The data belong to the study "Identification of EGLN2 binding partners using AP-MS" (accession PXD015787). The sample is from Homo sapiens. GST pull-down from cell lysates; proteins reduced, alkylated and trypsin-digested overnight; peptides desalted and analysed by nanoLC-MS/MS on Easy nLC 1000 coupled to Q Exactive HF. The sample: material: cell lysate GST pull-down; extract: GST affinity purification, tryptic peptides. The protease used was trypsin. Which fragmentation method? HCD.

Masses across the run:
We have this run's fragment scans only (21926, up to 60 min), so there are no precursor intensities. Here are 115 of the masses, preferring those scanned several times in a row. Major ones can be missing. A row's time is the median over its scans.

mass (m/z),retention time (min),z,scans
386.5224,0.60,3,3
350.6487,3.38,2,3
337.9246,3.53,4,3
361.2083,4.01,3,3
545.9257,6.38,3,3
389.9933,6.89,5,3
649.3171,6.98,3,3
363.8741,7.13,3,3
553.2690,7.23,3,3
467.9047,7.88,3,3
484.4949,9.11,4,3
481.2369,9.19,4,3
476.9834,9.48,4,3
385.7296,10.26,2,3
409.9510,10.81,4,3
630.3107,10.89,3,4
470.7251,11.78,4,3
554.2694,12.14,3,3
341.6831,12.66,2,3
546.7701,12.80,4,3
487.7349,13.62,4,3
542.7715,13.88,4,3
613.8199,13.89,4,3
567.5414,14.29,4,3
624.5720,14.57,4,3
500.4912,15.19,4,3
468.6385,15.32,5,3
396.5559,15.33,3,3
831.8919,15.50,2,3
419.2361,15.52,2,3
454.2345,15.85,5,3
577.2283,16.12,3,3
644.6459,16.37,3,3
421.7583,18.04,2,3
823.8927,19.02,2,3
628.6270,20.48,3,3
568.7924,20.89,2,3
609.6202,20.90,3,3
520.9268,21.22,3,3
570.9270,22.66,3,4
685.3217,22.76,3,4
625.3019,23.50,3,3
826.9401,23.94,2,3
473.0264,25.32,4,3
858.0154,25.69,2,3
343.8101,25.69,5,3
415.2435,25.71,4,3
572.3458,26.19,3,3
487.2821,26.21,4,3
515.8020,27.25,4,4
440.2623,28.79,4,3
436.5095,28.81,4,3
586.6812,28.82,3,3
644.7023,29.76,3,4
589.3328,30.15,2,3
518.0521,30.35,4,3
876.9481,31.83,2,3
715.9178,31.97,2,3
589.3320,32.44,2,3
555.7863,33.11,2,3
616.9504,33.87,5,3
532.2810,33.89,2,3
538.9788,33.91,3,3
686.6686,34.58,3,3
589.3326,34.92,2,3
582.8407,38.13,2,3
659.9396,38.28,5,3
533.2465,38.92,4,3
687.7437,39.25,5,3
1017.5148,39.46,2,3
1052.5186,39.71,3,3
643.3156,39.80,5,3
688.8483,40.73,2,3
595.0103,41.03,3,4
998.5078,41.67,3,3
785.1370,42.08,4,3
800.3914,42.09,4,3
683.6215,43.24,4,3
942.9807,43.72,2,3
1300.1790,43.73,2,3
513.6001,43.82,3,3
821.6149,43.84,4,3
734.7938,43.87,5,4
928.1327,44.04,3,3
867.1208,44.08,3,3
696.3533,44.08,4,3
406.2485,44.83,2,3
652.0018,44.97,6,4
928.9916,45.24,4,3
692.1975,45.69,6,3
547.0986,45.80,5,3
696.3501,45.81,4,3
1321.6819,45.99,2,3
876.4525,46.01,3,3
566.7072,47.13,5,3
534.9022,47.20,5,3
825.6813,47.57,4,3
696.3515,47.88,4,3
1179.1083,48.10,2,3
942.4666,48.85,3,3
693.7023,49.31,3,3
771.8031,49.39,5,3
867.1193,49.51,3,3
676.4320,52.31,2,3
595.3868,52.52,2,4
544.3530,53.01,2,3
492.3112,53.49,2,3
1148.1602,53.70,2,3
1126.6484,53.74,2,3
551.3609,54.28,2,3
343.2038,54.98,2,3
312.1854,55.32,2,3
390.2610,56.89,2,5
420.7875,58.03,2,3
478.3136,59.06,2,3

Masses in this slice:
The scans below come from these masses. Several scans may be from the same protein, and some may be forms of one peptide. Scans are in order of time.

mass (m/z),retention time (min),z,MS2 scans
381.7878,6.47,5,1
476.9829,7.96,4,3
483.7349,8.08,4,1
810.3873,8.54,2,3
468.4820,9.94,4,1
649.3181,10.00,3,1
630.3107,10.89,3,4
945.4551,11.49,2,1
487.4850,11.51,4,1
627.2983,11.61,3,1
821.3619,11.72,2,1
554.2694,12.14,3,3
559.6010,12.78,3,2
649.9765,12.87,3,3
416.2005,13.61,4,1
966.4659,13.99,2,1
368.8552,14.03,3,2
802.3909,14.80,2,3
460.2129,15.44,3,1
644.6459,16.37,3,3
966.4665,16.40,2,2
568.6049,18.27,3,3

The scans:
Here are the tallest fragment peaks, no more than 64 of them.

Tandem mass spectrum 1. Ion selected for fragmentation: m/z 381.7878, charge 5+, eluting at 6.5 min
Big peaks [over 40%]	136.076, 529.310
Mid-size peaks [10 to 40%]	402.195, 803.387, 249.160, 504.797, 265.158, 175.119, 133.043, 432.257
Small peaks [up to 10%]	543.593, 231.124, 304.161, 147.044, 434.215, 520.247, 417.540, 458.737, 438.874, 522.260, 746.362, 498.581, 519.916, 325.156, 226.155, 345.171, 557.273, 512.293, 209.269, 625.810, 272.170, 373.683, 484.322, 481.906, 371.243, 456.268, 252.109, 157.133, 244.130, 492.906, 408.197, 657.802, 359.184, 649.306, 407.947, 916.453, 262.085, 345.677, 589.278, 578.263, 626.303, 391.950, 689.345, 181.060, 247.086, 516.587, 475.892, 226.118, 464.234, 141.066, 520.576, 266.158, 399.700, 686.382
Peak assignments: 133.043 imm. C(cam), 136.076 imm. Y, 175.119 y1+, 226.155 internal PK, 244.130 internal DK, 249.160 a2+, 252.109 internal HN, 262.085 internal NM[Oxidation], 265.158 y4++, 304.161 y2+, 345.171 y5++, 373.683 y6++, 402.195 y7++, 432.257 y3+, 438.874 y11+++, 458.737 y8++, 519.916 y13+++, 520.247 y13+++ isotope, 529.310 y4+, 543.593 y14+++, 589.278 y10++, 625.810 y11-CH4SO++, 657.802 y11++, 689.345 y5+, 746.362 y6+, 803.387 y7+
Candidate sequences:
#1 YIADKHNM[Oxidation]LGGC[Carbamidomethyl]PKER: 0.99

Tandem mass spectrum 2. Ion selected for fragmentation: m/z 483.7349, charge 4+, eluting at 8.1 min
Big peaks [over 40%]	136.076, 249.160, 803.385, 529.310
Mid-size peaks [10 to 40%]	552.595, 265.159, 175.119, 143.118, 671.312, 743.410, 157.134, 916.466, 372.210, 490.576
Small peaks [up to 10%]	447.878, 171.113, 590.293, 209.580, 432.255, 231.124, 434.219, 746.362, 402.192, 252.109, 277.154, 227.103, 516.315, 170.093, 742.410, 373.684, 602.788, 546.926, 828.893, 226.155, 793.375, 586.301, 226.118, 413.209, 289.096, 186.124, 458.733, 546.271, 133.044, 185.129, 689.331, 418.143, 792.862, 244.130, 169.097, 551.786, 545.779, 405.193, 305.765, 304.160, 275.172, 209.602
Peak assignments: no assignments
Candidate sequences: no reliable match

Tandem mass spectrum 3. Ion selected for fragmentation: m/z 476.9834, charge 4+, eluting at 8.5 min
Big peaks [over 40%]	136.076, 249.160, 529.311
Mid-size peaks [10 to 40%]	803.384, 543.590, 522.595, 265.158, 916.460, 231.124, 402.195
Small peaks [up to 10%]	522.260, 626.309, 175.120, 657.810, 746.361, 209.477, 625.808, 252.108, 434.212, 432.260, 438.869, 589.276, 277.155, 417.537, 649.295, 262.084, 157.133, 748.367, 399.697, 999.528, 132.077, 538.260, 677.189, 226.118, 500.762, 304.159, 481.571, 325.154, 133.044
The same neutral mass as scan 1, in a different charge state, but 2 min later. The peaks in common include scan 1's y4++, y6+, y7+, y7++, y10++, y11++, y11+++ and y14+++.
Peak assignments: 133.044 imm. C(cam), 136.076 imm. Y, 175.120 y1+, 249.160 a2+, 252.108 internal HN, 262.084 internal NM[Oxidation], 265.158 y4++, 277.155 b2+, 304.159 y2+, 402.195 y7++, 432.260 y3+, 438.869 y11+++, 481.571 y12+++, 529.311 y4+, 543.590 y14+++, 589.276 y10++, 625.808 y11-CH4SO++, 649.295 y11-NH3++, 657.810 y11++, 746.361 y6+, 803.384 y7+, 916.460 y8+
Candidate sequences:
#1 YIADKHNM[Oxidation]LGGC[Carbamidomethyl]PKER: 0.99

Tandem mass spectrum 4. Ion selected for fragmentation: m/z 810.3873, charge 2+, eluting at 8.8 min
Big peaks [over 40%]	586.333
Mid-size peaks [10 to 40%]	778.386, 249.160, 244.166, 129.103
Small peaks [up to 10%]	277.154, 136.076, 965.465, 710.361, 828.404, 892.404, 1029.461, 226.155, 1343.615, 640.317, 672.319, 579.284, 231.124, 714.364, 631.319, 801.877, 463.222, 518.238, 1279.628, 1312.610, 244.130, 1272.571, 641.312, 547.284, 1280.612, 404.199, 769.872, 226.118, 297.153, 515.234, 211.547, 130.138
Relative to scan 1, this peptide measures about 285.14 Da lighter. Shifted by that mass, divided by the ion's charge: that scan's y4+ to 244.166 (y2+ here), y5+ to 404.199 (y3+ here), y7+ to 518.238 (y5+ here), y11++ to 515.234 (y9++ here).
Peak assignments: 129.103 y1-H2O+, 136.076 imm. Y, 226.155 y2-H2O+, 244.166 y2+, 249.160 a2+, 277.154 b2+, 404.199 y3+, 463.222 b4+, 515.234 y9++, 518.238 y5+, 547.284 y10-CH4SO++, 579.284 y10++, 631.319 y6+, 640.317 y12-CH4SO++, 672.319 y12++, 710.361 b6-H2O+, 714.364 y7-CH4SO+, 778.386 precursor-CH4SO++, 801.877 precursor-NH3++, 828.404 y8-CH4SO+, 892.404 y8+, 965.465 y9-CH4SO+, 1029.461 y9+, 1272.571 y11+, 1279.628 y12-CH4SO+, 1312.610 b12-CH4SO+, 1343.615 y12+
Candidate sequences:
#1 YIADKHNM[Oxidation]LGGC[Carbamidomethyl]PK: 0.99

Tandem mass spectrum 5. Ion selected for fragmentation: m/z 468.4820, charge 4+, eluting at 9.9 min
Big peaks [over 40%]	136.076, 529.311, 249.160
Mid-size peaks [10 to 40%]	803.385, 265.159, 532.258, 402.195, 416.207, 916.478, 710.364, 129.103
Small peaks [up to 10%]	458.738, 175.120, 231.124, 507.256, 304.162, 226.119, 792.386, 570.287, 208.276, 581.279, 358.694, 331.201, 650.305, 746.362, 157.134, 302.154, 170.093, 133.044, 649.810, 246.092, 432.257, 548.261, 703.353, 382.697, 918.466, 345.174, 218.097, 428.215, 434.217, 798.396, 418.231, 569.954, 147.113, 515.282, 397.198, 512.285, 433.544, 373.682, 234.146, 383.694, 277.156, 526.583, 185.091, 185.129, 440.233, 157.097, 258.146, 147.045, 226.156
Against scan 1, this peptide measures about 34.00 Da lighter. Recurring here: scan 1's y4+, y4++, y5++, y6+, y6++, y7+, y7++ and y8++. Shifted by that mass, divided by the ion's charge: that scan's y14+++ to 532.258.
Peak assignments: 133.044 imm. C(cam), 136.076 imm. Y, 157.134 internal IA-CO, 175.120 y1+, 185.129 internal IA, 218.097 internal NM-CO, 226.119 internal D[Dehydrated]K, 226.156 internal PK, 246.092 internal NM, 249.160 a2+, 258.146 internal KE, 265.159 y4++, 277.156 b2+, 302.154 internal MLG, 304.162 y2+, 345.174 y5++, 373.682 y6++, 402.195 y7++, 432.257 y3+, 433.544 y11+++, 434.217 internal AD[Dehydrated]KH, 458.738 y8++, 512.285 y4-NH3+, 529.311 y4+, 532.258 y14+++, 569.954 y15+++, 581.279 y10++, 649.810 y11++, 710.364 b6+, 746.362 y6+, 803.385 y7+
Candidate sequences:
#1 YIAD[Dehydrated]KHNMLGGC[Carbamidomethyl]PKER: 0.85
#2 other: 0.15

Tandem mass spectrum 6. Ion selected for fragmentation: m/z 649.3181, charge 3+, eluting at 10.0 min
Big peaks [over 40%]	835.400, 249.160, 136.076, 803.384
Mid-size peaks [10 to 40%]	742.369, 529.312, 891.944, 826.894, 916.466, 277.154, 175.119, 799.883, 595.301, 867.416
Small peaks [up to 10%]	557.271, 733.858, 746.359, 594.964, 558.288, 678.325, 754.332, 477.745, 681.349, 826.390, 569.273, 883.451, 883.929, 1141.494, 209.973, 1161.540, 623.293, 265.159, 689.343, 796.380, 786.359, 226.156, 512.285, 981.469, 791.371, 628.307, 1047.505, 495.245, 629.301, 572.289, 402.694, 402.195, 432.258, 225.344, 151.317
Against scan 3, the neutral mass is about 41.03 Da heavier. The peaks in common include that scan's y1+, y3+, y4+, y4++, y6+, y7+, y7++ and y8+. Shifted by that mass, divided by the ion's charge: scan 3's y11++ to 678.325, y14+++ to 557.271.
Peak assignments: 136.076 imm. Y, 175.119 y1+, 226.156 internal PK, 249.160 a2+, 265.159 y4++, 277.154 b2+, 402.195 y7++, 402.694 y7++ isotope, 432.258 y3+, 512.285 y4-NH3+, 529.312 y4+, 557.271 y14+++, 572.289 b9++, 594.964 y15+++, 595.301 y15+++ isotope, 629.301 b11++, 678.325 y11++, 689.343 y5+, 733.858 y12-NH3++, 742.369 y12++, 746.359 y6+, 786.359 y7-NH3+, 791.371 y13-NH3++, 799.883 y13++, 803.384 y7+, 826.390 y14-H2O++, 826.894 y14-NH3++, 835.400 y14++, 891.944 y15++, 916.466 y8+, 1047.505 y9+, 1161.540 y10+
Candidate sequences:
#1 YIADKH[Carbamidomethyl]NMLGGC[Carbamidomethyl]PKER: 0.80
#2 YIADK[Carbamidomethyl]HNMLGGC[Carbamidomethyl]PKER: 0.05

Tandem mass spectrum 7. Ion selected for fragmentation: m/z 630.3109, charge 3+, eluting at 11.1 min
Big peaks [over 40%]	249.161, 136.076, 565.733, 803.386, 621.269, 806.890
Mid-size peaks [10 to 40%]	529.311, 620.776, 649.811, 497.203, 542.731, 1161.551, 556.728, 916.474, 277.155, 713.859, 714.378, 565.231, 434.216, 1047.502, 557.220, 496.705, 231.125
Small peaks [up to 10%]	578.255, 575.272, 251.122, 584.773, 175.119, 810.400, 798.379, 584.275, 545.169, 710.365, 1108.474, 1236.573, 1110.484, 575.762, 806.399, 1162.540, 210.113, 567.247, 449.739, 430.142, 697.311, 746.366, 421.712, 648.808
Against scan 1, this peptide measures about 15.99 Da lighter. Shared peaks include that scan's y1+, y4+, y6+ and y7+. Shifted by that mass, divided by the ion's charge: that scan's y11++ to 649.811.
Peak assignments: 136.076 imm. Y, 175.119 y1+, 249.161 a2+, 277.155 b2+, 421.712 b7++, 449.739 y8-H2O++, 529.311 y4+, 649.811 y11++, 710.365 b6-H2O+, 713.859 y12++, 746.366 y6+, 798.379 y14-NH3++, 803.386 y7+, 806.890 y14++, 916.474 y8+, 1047.502 y9+, 1161.551 y10+
Candidate sequences:
#1 YIADKHNMLGGC[Carbamidomethyl]PKER: 0.99

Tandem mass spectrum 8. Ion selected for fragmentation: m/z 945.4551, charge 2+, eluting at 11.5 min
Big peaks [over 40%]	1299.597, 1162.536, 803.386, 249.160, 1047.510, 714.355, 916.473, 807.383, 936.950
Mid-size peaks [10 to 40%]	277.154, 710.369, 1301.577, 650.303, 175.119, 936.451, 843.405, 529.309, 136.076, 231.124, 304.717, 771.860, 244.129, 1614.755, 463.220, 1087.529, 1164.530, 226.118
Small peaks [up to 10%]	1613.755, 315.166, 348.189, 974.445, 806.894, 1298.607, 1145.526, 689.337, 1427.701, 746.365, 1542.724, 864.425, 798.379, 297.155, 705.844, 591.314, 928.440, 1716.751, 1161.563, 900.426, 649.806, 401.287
Compared with scan 7, this peptide measures about 0.98 Da heavier. Shared peaks include scan 7's b2+, y1+, y4+, y6+, y7+, y8+ and y9+. Moved by the same mass, divided by the ion's charge: scan 7's y10+ to 1162.536, y11++ to 650.303, y12++ to 714.355, y14++ to 807.383.
Peak assignments: 136.076 imm. Y, 175.119 y1+, 244.129 internal DK, 249.160 a2+, 277.154 b2+, 315.166 internal ADK, 348.189 b3+, 463.220 b4+, 529.309 y4+, 591.314 b5+, 650.303 y11++, 689.337 y5+, 705.844 y12-NH3++, 710.369 b6-H2O+, 714.355 y12++, 746.365 y6+, 771.860 y13++, 798.379 y14-H2O++, 803.386 y7+, 807.383 y14++, 843.405 b7+, 916.473 y8+, 936.451 precursor-H2O++, 936.950 precursor-NH3++, 974.445 b8+, 1047.510 y9+, 1087.529 b9+, 1145.526 y10-NH3+, 1162.536 y10+, 1299.597 y11+, 1427.701 y12+, 1542.724 y13+, 1613.755 y14+
Candidate sequences:
#1 YIADKHN[Deamidated]MLGGC[Carbamidomethyl]PKER: 0.99

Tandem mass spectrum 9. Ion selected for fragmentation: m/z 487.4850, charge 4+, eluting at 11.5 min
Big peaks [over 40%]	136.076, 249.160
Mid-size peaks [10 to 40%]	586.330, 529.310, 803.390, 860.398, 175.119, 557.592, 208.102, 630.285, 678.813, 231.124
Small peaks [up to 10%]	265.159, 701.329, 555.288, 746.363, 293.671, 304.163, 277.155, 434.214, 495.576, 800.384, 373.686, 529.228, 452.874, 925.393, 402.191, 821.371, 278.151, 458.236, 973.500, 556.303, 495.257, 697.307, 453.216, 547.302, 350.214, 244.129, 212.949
Peak assignments: no assignments
Candidate sequences: no peptide assigned

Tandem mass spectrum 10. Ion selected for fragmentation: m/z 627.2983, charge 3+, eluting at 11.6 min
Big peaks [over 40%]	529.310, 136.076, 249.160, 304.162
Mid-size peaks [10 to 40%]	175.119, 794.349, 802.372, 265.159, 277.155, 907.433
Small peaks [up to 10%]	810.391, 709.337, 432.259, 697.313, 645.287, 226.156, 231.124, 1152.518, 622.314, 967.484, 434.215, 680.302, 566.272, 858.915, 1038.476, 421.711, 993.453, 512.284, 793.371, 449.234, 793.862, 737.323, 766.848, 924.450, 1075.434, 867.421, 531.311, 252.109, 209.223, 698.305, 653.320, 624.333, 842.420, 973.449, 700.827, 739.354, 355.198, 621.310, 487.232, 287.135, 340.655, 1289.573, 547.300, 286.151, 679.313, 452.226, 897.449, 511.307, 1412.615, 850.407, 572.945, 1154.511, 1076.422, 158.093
Compared with scan 7, the neutral mass is about 9.04 Da lighter. Recurring here: scan 7's b2+, b7++, y1+ and y4+. Shifted by that mass: scan 7's y6+ to 737.323, y7+ to 794.349, y8+ to 907.433, y9+ to 1038.476, y10+ to 1152.518.
Peak assignments: 136.076 imm. Y, 158.093 y1-NH3+, 175.119 y1+, 226.156 internal PK, 249.160 a2+, 252.109 internal HN, 265.159 y4++, 277.155 b2+, 286.151 y2-H2O+, 287.135 y2-NH3+, 304.162 y2+, 340.655 y5++, 355.198 internal PKE, 421.711 b7++, 432.259 y3+, 452.226 internal ADKH, 487.232 b8++, 511.307 y4-H2O+, 512.284 y4-NH3+, 529.310 y4+, 572.945 y15+++, 645.287 y11++, 680.302 y5+, 700.827 y12-NH3++, 709.337 y12++, 737.323 y6+, 766.848 y13++, 793.371 y14-H2O++, 793.862 y14-NH3++, 794.349 y7+, 802.372 y14++, 842.420 b7+, 850.407 y15-NH3++, 858.915 y15++, 907.433 y8+, 973.449 b8+, 1038.476 y9+, 1152.518 y10+, 1289.573 y11+
Candidate sequences:
#1 YIADKHNMLGGC[Trioxidation]PKER: 0.90

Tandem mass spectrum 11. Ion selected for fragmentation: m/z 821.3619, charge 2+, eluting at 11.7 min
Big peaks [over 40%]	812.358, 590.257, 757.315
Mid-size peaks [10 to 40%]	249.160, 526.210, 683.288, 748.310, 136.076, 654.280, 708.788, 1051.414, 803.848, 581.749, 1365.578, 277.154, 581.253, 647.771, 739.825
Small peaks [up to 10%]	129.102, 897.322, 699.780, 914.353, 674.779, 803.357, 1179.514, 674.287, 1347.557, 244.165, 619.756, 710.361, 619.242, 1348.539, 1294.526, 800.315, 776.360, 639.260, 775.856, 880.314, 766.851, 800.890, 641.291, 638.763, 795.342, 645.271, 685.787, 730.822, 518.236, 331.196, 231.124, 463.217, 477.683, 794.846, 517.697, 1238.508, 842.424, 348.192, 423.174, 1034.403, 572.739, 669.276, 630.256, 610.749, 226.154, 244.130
Peak assignments: no assignments
Candidate sequences: unknown

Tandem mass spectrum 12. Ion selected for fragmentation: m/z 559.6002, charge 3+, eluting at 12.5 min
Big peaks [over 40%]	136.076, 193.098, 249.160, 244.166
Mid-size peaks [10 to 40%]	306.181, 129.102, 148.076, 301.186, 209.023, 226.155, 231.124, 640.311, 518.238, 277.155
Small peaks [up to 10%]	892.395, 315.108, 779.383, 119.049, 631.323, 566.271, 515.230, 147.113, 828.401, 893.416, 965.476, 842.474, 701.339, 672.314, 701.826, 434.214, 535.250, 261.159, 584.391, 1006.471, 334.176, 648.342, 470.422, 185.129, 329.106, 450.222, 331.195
Relative to scan 4, this peptide measures about 57.02 Da heavier. The peaks in common include scan 4's y2+, y5+, y6+, y8+, y9++ and y12++. Moved by the same mass: scan 4's b2+ to 334.176.
Peak assignments: 129.102 y1-H2O+, 136.076 imm. Y, 147.113 y1+, 185.129 internal IA, 193.098 a1+, 226.155 y2-H2O+, 244.166 y2+, 306.181 a2+, 334.176 b2+, 450.222 b7++, 515.230 y9++, 518.238 y5+, 631.323 y6+, 640.311 y12-CH4SO++, 672.314 y12++, 828.401 y8-CH4SO+, 892.395 y8+
Candidate sequences:
#1 [Carbamidomethyl]-YIADKHNM[Oxidation]LGGC[Carbamidomethyl]PK: 0.70
#2 other: 0.30

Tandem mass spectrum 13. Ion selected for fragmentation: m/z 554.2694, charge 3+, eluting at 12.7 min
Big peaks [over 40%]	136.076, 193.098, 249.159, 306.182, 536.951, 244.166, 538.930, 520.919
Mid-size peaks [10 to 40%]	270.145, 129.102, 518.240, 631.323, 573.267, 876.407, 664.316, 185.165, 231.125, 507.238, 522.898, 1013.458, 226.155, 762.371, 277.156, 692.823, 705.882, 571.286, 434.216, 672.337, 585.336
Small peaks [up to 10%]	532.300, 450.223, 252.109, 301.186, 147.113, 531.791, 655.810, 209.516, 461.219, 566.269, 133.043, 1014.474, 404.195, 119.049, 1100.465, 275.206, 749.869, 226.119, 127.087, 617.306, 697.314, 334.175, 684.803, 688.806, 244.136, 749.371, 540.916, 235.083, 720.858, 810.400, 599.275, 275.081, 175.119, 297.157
Peak assignments: 129.102 y1-H2O+, 133.043 imm. C(cam), 136.076 imm. Y, 147.113 y1+, 193.098 a1+, 226.155 y2-H2O+, 244.166 y2+, 252.109 internal HN, 275.081 internal GGC[Carbamidomethyl], 306.182 a2+, 334.175 b2+, 404.195 y3+, 450.223 b7++, 461.219 y4+, 507.238 y9++, 518.240 y5+, 571.286 y10++, 631.323 y6+, 655.810 y12-NH3++, 664.316 y12++, 720.858 y13++, 762.371 y7+, 876.407 y8+, 1013.458 y9+
Candidate sequences:
#1 [Carbamidomethyl]-YIADKHNMLGGC[Carbamidomethyl]PK: 0.50
#2 YIAD[Carbamidomethyl]KHNMLGGC[Carbamidomethyl]PK: 0.20
#3 other: 0.30

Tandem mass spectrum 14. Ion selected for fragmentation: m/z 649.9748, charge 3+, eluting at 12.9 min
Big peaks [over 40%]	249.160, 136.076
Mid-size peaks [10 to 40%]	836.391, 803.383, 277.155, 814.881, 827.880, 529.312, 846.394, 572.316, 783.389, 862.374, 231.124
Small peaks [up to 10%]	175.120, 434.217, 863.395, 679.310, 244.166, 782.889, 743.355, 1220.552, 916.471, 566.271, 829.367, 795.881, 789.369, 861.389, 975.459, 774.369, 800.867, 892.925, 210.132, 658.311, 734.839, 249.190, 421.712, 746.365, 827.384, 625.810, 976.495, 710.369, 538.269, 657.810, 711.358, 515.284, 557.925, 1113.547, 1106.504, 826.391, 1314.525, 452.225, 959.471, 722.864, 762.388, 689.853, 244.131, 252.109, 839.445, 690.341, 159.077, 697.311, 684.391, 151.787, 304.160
Relative to scan 3, this peptide measures about 43.00 Da heavier. The peaks in common include that scan's b2+, y1+ and y2+. Moved by the same mass, divided by the ion's charge: scan 3's y4+ to 572.316, y6+ to 789.369, y7+ to 846.394, y8+ to 959.471, y11++ to 679.310.
Peak assignments: 136.076 imm. Y, 175.120 y1+, 244.131 internal DK, 249.160 a2+, 252.109 internal HN, 277.155 b2+, 304.160 y2+, 421.712 b7++, 452.225 internal ADKH, 557.925 y14+++, 572.316 y4+, 679.310 y11++, 710.369 b6-H2O+, 711.358 b6-NH3+, 734.839 y12-NH3++, 743.355 y12++, 789.369 y6+, 800.867 y13++, 827.384 y14-H2O++, 827.880 y14-NH3++, 829.367 y7-NH3+, 836.391 y14++, 846.394 y7+, 892.925 y15++, 959.471 y8+, 1106.504 y9+, 1220.552 y10+
Candidate sequences:
#1 YIADKHNM[Oxidation]LGGC[Carbamidomethyl]PK[Carbamyl]ER: 0.85
#2 other: 0.15

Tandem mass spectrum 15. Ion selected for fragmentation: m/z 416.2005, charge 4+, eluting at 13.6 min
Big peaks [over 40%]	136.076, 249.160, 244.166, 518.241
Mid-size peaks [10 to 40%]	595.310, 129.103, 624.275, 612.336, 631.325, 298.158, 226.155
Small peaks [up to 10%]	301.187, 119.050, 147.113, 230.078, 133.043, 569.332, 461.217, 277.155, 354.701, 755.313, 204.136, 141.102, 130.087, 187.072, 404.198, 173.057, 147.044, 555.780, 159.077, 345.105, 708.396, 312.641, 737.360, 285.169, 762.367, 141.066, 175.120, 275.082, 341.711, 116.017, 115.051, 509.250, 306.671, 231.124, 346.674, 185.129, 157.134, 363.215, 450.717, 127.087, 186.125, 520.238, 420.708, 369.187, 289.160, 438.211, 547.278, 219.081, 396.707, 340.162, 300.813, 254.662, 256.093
Against scan 4, the neutral mass is about 42.01 Da heavier. Shared peaks include that scan's b2+, y2+, y3+, y5+ and y6+.
Peak assignments: 115.051 internal GG, 129.103 y1-H2O+, 130.087 y1-NH3+, 133.043 imm. C(cam), 136.076 imm. Y, 147.113 y1+, 157.134 internal IA-CO, 159.077 internal AD-CO, 185.129 internal IA, 187.072 internal AD, 226.155 y2-H2O+, 244.166 y2+, 249.160 a2+, 275.082 internal GGC[Carbamidomethyl], 277.155 b2+, 300.813 b7+++, 404.198 y3+, 438.211 internal K[Carboxymethyl]HN, 450.717 b7++, 461.217 y4+, 518.241 y5+, 631.325 y6+, 762.367 y7+
Candidate sequences:
#1 YIADK[Carboxymethyl]HNMLGGC[Carbamidomethyl]PK: 0.70
#2 other: 0.30

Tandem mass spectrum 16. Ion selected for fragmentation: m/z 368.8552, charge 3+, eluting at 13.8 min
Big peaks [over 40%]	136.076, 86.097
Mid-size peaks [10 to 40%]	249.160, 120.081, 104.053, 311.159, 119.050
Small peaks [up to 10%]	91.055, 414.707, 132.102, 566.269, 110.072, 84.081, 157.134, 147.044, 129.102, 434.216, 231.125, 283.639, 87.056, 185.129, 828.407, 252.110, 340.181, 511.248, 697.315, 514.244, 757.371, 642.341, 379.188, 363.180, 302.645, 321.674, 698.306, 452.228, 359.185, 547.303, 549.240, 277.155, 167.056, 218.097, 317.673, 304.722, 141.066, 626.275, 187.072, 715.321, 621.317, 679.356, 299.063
Compared with scan 7, this peptide measures about 784.37 Da lighter. The peaks in common include that scan's b2+. Shifted by that mass, divided by the ion's charge: scan 7's y8+ to 132.102 (y1+ here), y12++ to 321.674 (y5++ here), y14++ to 414.707 (y7++ here).
Peak assignments: 84.081 imm. K-NH3, 86.097 imm. L/I, 87.056 imm. N, 104.053 imm. M, 110.072 imm. H, 132.102 y1+, 136.076 imm. Y, 157.134 internal IA-CO, 185.129 internal IA, 187.072 internal AD, 249.160 a2+, 252.110 internal HN, 277.155 b2+, 321.674 y5++, 363.180 precursor-NH3+++, 379.188 y6++, 414.707 y7++, 452.228 internal ADKH, 511.248 internal KHNM, 514.244 y4+, 642.341 y5+, 757.371 y6+, 828.407 y7+
Candidate sequences:
#1 YIADKHNML: 0.75
#2 other: 0.25

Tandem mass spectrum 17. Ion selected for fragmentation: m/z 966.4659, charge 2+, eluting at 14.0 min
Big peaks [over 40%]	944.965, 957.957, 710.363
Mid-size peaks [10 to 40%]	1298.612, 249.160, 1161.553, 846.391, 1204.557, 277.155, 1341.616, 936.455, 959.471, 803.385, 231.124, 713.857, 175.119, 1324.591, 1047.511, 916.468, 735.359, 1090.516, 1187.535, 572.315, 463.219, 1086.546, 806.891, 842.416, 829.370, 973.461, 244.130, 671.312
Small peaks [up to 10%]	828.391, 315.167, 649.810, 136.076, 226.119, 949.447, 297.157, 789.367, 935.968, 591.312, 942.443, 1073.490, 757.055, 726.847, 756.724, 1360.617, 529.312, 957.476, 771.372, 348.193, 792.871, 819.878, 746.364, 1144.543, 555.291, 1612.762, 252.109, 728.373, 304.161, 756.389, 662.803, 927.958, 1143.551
Relative to scan 14, the neutral mass is about 15.99 Da lighter. Recurring here: that scan's b2+, y1+, y2+, y4+, y6+, y7+ and y8+. Moved by the same mass, divided by the ion's charge: that scan's y9+ to 1090.516, y10+ to 1204.557, y11++ to 671.312, y12++ to 735.359, y13++ to 792.871.
Peak assignments: 136.076 imm. Y, 175.119 y1+, 244.130 internal DK, 249.160 a2+, 252.109 internal HN, 277.155 b2+, 304.161 y2+, 315.167 internal ADK, 348.193 b3+, 463.219 b4+, 555.291 y4-NH3+, 572.315 y4+, 591.312 b5+, 662.803 y11-NH3++, 671.312 y11++, 710.363 b6-H2O+, 726.847 y12-NH3++, 728.373 b6+, 735.359 y12++, 789.367 y6+, 792.871 y13++, 819.878 y14-NH3++, 828.391 y14++, 829.370 y7-NH3+, 842.416 b7+, 846.391 y7+, 942.443 y8-NH3+, 957.957 precursor-NH3++, 959.471 y8+, 973.461 b8+, 1073.490 y9-NH3+, 1086.546 b9+, 1090.516 y9+, 1187.535 y10-NH3+, 1204.557 y10+, 1324.591 y11-NH3+, 1341.616 y11+, 1360.617 b12+
Candidate sequences:
#1 YIADKHNMLGGC[Carbamidomethyl]PK[Carbamyl]ER: 0.85
#2 other: 0.15

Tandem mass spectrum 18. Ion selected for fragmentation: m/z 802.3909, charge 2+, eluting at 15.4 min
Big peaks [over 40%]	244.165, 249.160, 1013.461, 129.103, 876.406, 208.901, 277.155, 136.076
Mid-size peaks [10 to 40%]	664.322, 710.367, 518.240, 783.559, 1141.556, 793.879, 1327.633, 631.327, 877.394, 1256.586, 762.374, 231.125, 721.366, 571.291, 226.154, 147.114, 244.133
Relative to scan 4, this peptide measures about 15.99 Da lighter. The peaks in common include scan 4's b2+, y2+, y5+ and y6+. Shifted by that mass, divided by the ion's charge: scan 4's y8+ to 876.406, y9+ to 1013.461, y10++ to 571.291, y11+ to 1256.586, y12+ to 1327.633.
Peak assignments: 129.103 y1-H2O+, 136.076 imm. Y, 147.114 y1+, 226.154 y2-H2O+, 244.165 y2+, 249.160 a2+, 277.155 b2+, 518.240 y5+, 571.291 y10++, 631.327 y6+, 664.322 y12++, 710.367 b6-H2O+, 762.374 y7+, 793.879 precursor-NH3++, 876.406 y8+, 1013.461 y9+, 1141.556 y10+, 1256.586 y11+, 1327.633 y12+
Candidate sequences:
#1 YIADKHNMLGGC[Carbamidomethyl]PK: 0.99

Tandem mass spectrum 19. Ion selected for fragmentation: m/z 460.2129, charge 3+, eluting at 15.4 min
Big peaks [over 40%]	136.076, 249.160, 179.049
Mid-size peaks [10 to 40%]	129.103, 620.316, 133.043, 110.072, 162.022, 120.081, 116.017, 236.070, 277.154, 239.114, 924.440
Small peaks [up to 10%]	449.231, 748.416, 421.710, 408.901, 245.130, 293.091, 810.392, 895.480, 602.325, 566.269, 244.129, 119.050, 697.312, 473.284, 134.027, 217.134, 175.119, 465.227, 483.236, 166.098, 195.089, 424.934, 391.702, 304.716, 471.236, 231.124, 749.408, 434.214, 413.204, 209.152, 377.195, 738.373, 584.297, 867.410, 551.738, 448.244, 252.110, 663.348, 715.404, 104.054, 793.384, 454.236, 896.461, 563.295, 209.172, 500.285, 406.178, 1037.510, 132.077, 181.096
Compared with scan 18, this peptide measures about 225.15 Da lighter. Recurring here: that scan's b2+. Moved by the same mass, divided by the ion's charge: that scan's y5+ to 293.091 (y3+ here), y6+ to 406.178 (y4+ here), y12++ to 551.738 (y10++ here).
Peak assignments: 104.054 imm. M, 110.072 imm. H, 133.043 imm. C(cam), 136.076 imm. Y, 179.049 y1+, 236.070 y2+, 244.129 internal DK, 245.130 internal ML, 249.160 a2+, 252.110 internal HN, 277.154 b2+, 293.091 y3+, 406.178 y4+, 413.204 b7-NH3++, 421.710 b7++, 551.738 y10++
Candidate sequences:
#1 YIADKHNMLGGC[Carbamidomethyl]: 0.99

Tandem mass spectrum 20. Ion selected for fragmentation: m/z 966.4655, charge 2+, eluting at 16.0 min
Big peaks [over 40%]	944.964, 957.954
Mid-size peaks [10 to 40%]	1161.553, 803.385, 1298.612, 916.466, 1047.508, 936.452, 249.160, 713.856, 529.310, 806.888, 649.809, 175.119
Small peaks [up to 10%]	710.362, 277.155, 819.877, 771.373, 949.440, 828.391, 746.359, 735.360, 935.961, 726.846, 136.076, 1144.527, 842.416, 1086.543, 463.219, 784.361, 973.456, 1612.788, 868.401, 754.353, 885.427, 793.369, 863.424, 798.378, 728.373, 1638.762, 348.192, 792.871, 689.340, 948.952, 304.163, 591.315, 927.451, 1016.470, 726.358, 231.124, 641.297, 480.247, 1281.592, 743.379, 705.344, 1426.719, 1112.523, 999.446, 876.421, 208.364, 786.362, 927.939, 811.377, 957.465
Same precursor as scan 17, but 2 min later. A modification may sit on another residue here, which would move the fragments between the two sites. The peaks in common include scan 17's b2+, b3+, b4+, y1+, y2+, y12++, y13++ and y14++.
Peak assignments: 136.076 imm. Y, 175.119 y1+, 249.160 a2+, 277.155 b2+, 304.163 y2+, 348.192 b3+, 463.219 b4+, 529.310 y4+, 641.297 y11-NH3++, 649.809 y11++, 689.340 y5+, 726.358 y12-H2O++, 726.846 y12-NH3++, 735.360 y12++, 743.379 a6+, 746.359 y6+, 754.353 b6-NH3+, 771.373 b6+, 784.361 y13-NH3++, 786.362 y7-NH3+, 792.871 y13++, 793.369 y13++ isotope, 803.385 y7+, 819.877 y14-NH3++, 828.391 y14++, 868.401 b7-NH3+, 876.421 y15-NH3++, 885.427 b7+, 916.466 y8+, 957.465 precursor-H2O++, 957.954 precursor-NH3++, 999.446 b8-NH3+, 1016.470 b8+, 1047.508 y9+, 1112.523 b9-NH3+, 1144.527 y10-NH3+, 1161.553 y10+, 1281.592 y11-NH3+, 1298.612 y11+, 1638.762 y14-NH3+
Candidate sequences:
#1 YIADK[Carbamyl]HNMLGGC[Carbamidomethyl]PKER: 0.90

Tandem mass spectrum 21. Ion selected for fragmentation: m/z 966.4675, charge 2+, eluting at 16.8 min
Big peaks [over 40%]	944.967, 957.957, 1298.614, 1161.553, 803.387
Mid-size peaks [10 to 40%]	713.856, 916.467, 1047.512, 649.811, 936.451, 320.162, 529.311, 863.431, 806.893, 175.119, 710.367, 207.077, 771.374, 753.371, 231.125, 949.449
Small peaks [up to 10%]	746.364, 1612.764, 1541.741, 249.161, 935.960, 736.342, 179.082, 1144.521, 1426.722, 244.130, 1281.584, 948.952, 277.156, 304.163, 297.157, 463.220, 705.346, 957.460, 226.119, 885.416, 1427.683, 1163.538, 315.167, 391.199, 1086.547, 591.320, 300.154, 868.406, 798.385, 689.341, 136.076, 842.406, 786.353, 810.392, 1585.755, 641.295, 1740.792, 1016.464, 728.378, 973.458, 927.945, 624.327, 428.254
Same precursor as scan 20. A modification may sit on another residue here, which would move the fragments between the two sites. The peaks in common include that scan's y5+, y6+, y7+, y8+, y9+, y10+, y11+ and y11++.
Peak assignments: 136.076 imm. Y, 175.119 y1+, 179.082 a1+, 207.077 b1+, 244.130 internal DK, 300.154 internal IAD, 304.163 y2+, 315.167 internal ADK, 320.162 b2+, 391.199 b3+, 428.254 internal IADK, 529.311 y4+, 641.295 y11-NH3++, 649.811 y11++, 689.341 y5+, 705.346 y12-NH3++, 713.856 y12++, 746.364 y6+, 753.371 b6-H2O+, 771.374 b6+, 786.353 y7-NH3+, 798.385 y14-NH3++, 803.387 y7+, 806.893 y14++, 863.431 y15++, 868.406 b7-NH3+, 885.416 b7+, 916.467 y8+, 957.460 precursor-H2O++, 957.957 precursor-NH3++, 1016.464 b8+, 1047.512 y9+, 1144.521 y10-NH3+, 1161.553 y10+, 1281.584 y11-NH3+, 1298.614 y11+, 1426.722 y12+, 1541.741 y13+, 1612.764 y14+, 1740.792 b15-NH3+
Candidate sequences:
#1 [Carbamyl]-YIADKHNMLGGC[Carbamidomethyl]PKER: 0.90

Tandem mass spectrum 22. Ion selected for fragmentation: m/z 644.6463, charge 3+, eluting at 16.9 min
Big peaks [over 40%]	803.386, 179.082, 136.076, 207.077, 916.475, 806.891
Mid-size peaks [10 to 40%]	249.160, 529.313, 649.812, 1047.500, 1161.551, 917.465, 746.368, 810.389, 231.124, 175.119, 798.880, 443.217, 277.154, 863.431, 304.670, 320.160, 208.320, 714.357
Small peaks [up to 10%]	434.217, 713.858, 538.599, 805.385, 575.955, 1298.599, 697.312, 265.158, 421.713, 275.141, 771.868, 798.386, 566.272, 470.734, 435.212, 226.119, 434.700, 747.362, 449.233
The same neutral mass as scan 20, in a different charge state. A modification may sit on another residue here, which would move the fragments between the two sites. Shared peaks include scan 20's y4+, y6+, y7+, y8+, y9+, y10+, y11+ and y11++.
Peak assignments: 136.076 imm. Y, 175.119 y1+, 179.082 a1+, 207.077 b1+, 265.158 y4++, 320.160 b2+, 434.217 b7-H2O++, 434.700 b7-NH3++, 443.217 b7++, 529.313 y4+, 575.955 y15+++, 649.812 y11++, 713.858 y12++, 714.357 y12++ isotope, 746.368 y6+, 798.386 y14-NH3++, 803.386 y7+, 806.891 y14++, 863.431 y15++, 916.475 y8+, 1047.500 y9+, 1161.551 y10+, 1298.599 y11+
Candidate sequences:
#1 [Carbamyl]-YIADKHNMLGGC[Carbamidomethyl]PKER: 0.90

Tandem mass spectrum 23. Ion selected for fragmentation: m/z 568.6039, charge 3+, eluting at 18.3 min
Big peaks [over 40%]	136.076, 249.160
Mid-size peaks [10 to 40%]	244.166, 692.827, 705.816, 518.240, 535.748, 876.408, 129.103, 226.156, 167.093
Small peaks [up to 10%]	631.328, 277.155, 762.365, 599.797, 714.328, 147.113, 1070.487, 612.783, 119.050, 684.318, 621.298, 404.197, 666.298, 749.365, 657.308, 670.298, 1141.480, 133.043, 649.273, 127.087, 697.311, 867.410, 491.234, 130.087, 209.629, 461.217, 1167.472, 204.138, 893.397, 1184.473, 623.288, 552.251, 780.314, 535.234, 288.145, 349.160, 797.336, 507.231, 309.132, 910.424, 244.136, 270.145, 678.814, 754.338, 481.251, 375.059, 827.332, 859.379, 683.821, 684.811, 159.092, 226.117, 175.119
Compared with scan 18, this peptide measures about 100.02 Da heavier. The peaks in common include scan 18's b2+, y1+, y2+, y5+, y6+, y7+ and y8+. Moved by the same mass, divided by the ion's charge: that scan's y10++ to 621.298, y12++ to 714.328.
Peak assignments: 129.103 y1-H2O+, 130.087 y1-NH3+, 133.043 imm. C(cam), 136.076 imm. Y, 147.113 y1+, 226.156 y2-H2O+, 244.166 y2+, 249.160 a2+, 277.155 b2+, 404.197 y3+, 461.217 y4+, 518.240 y5+, 612.783 y10-NH3++, 621.298 y10++, 631.328 y6+, 670.298 y11-NH3++, 705.816 y12-NH3++, 714.328 y12++, 762.365 y7+, 859.379 y8-NH3+, 876.408 y8+
Candidate sequences:
#1 YIADK[Succinyl]HNMLGGC[Carbamidomethyl]PK: 0.90

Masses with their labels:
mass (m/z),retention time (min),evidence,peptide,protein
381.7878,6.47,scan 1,YIADKHNM[Oxidation]LGGC[Carbamidomethyl]PKER,Glutathione S-transferase class-mu 26 kDa isozyme (P08515)
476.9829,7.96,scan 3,YIADKHNM[Oxidation]LGGC[Carbamidomethyl]PKER,Glutathione S-transferase class-mu 26 kDa isozyme (P08515)
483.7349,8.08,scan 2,unlabelled,-
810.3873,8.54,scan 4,YIADKHNM[Oxidation]LGGC[Carbamidomethyl]PK,Glutathione S-transferase class-mu 26 kDa isozyme (P08515)
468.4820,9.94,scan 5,YIAD[Dehydrated]KHNMLGGC[Carbamidomethyl]PKER,Glutathione S-transferase class-mu 26 kDa isozyme (P08515)
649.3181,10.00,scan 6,YIADKH[Carbamidomethyl]NMLGGC[Carbamidomethyl]PKER (site uncertain),Glutathione S-transferase class-mu 26 kDa isozyme (P08515)
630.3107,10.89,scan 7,YIADKHNMLGGC[Carbamidomethyl]PKER,Glutathione S-transferase class-mu 26 kDa isozyme (P08515)
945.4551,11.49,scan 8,YIADKHN[Deamidated]MLGGC[Carbamidomethyl]PKER,Glutathione S-transferase class-mu 26 kDa isozyme (P08515)
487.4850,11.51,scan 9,unlabelled,-
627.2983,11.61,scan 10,YIADKHNMLGGC[Trioxidation]PKER,Glutathione S-transferase class-mu 26 kDa isozyme (P08515)
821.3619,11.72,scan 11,unlabelled,-
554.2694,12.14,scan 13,[Carbamidomethyl]-YIADKHNMLGGC[Carbamidomethyl]PK (only a guess),"Glutathione S-transferase class-mu 26 kDa isozyme (P08515), if the peptide is right"
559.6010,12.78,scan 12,[Carbamidomethyl]-YIADKHNM[Oxidation]LGGC[Carbamidomethyl]PK (uncertain),"Glutathione S-transferase class-mu 26 kDa isozyme (P08515), if the peptide is right"
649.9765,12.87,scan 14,YIADKHNM[Oxidation]LGGC[Carbamidomethyl]PK[Carbamyl]ER,Glutathione S-transferase class-mu 26 kDa isozyme (P08515)
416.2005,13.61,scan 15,YIADK[Carboxymethyl]HNMLGGC[Carbamidomethyl]PK (uncertain),"Glutathione S-transferase class-mu 26 kDa isozyme (P08515), if the peptide is right"
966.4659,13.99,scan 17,YIADKHNMLGGC[Carbamidomethyl]PK[Carbamyl]ER,Glutathione S-transferase class-mu 26 kDa isozyme (P08515)
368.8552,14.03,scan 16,YIADKHNML (uncertain),"Glutathione S-transferase class-mu 26 kDa isozyme (P08515), if the peptide is right"
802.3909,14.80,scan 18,YIADKHNMLGGC[Carbamidomethyl]PK,Glutathione S-transferase class-mu 26 kDa isozyme (P08515)
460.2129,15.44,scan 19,YIADKHNMLGGC[Carbamidomethyl],Glutathione S-transferase class-mu 26 kDa isozyme (P08515)
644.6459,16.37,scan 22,[Carbamyl]-YIADKHNMLGGC[Carbamidomethyl]PKER,Glutathione S-transferase class-mu 26 kDa isozyme (P08515)
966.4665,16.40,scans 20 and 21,YIADK[Carbamyl]HNMLGGC[Carbamidomethyl]PKER,Glutathione S-transferase class-mu 26 kDa isozyme (P08515)
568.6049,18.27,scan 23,YIADK[Succinyl]HNMLGGC[Carbamidomethyl]PK,Glutathione S-transferase class-mu 26 kDa isozyme (P08515)

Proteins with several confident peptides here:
- Scans 1, 3, 4, 5, 6, 7, 8, 10, 14, 17, 18, 19, 20, 21, 22 and 23: 3 peptides of Glutathione S-transferase class-mu 26 kDa isozyme (P08515, Schistosoma japonicum). These scans cover residues 74-89 of its 218 residues. Scans 12, 13, 15 and 16 may belong here too.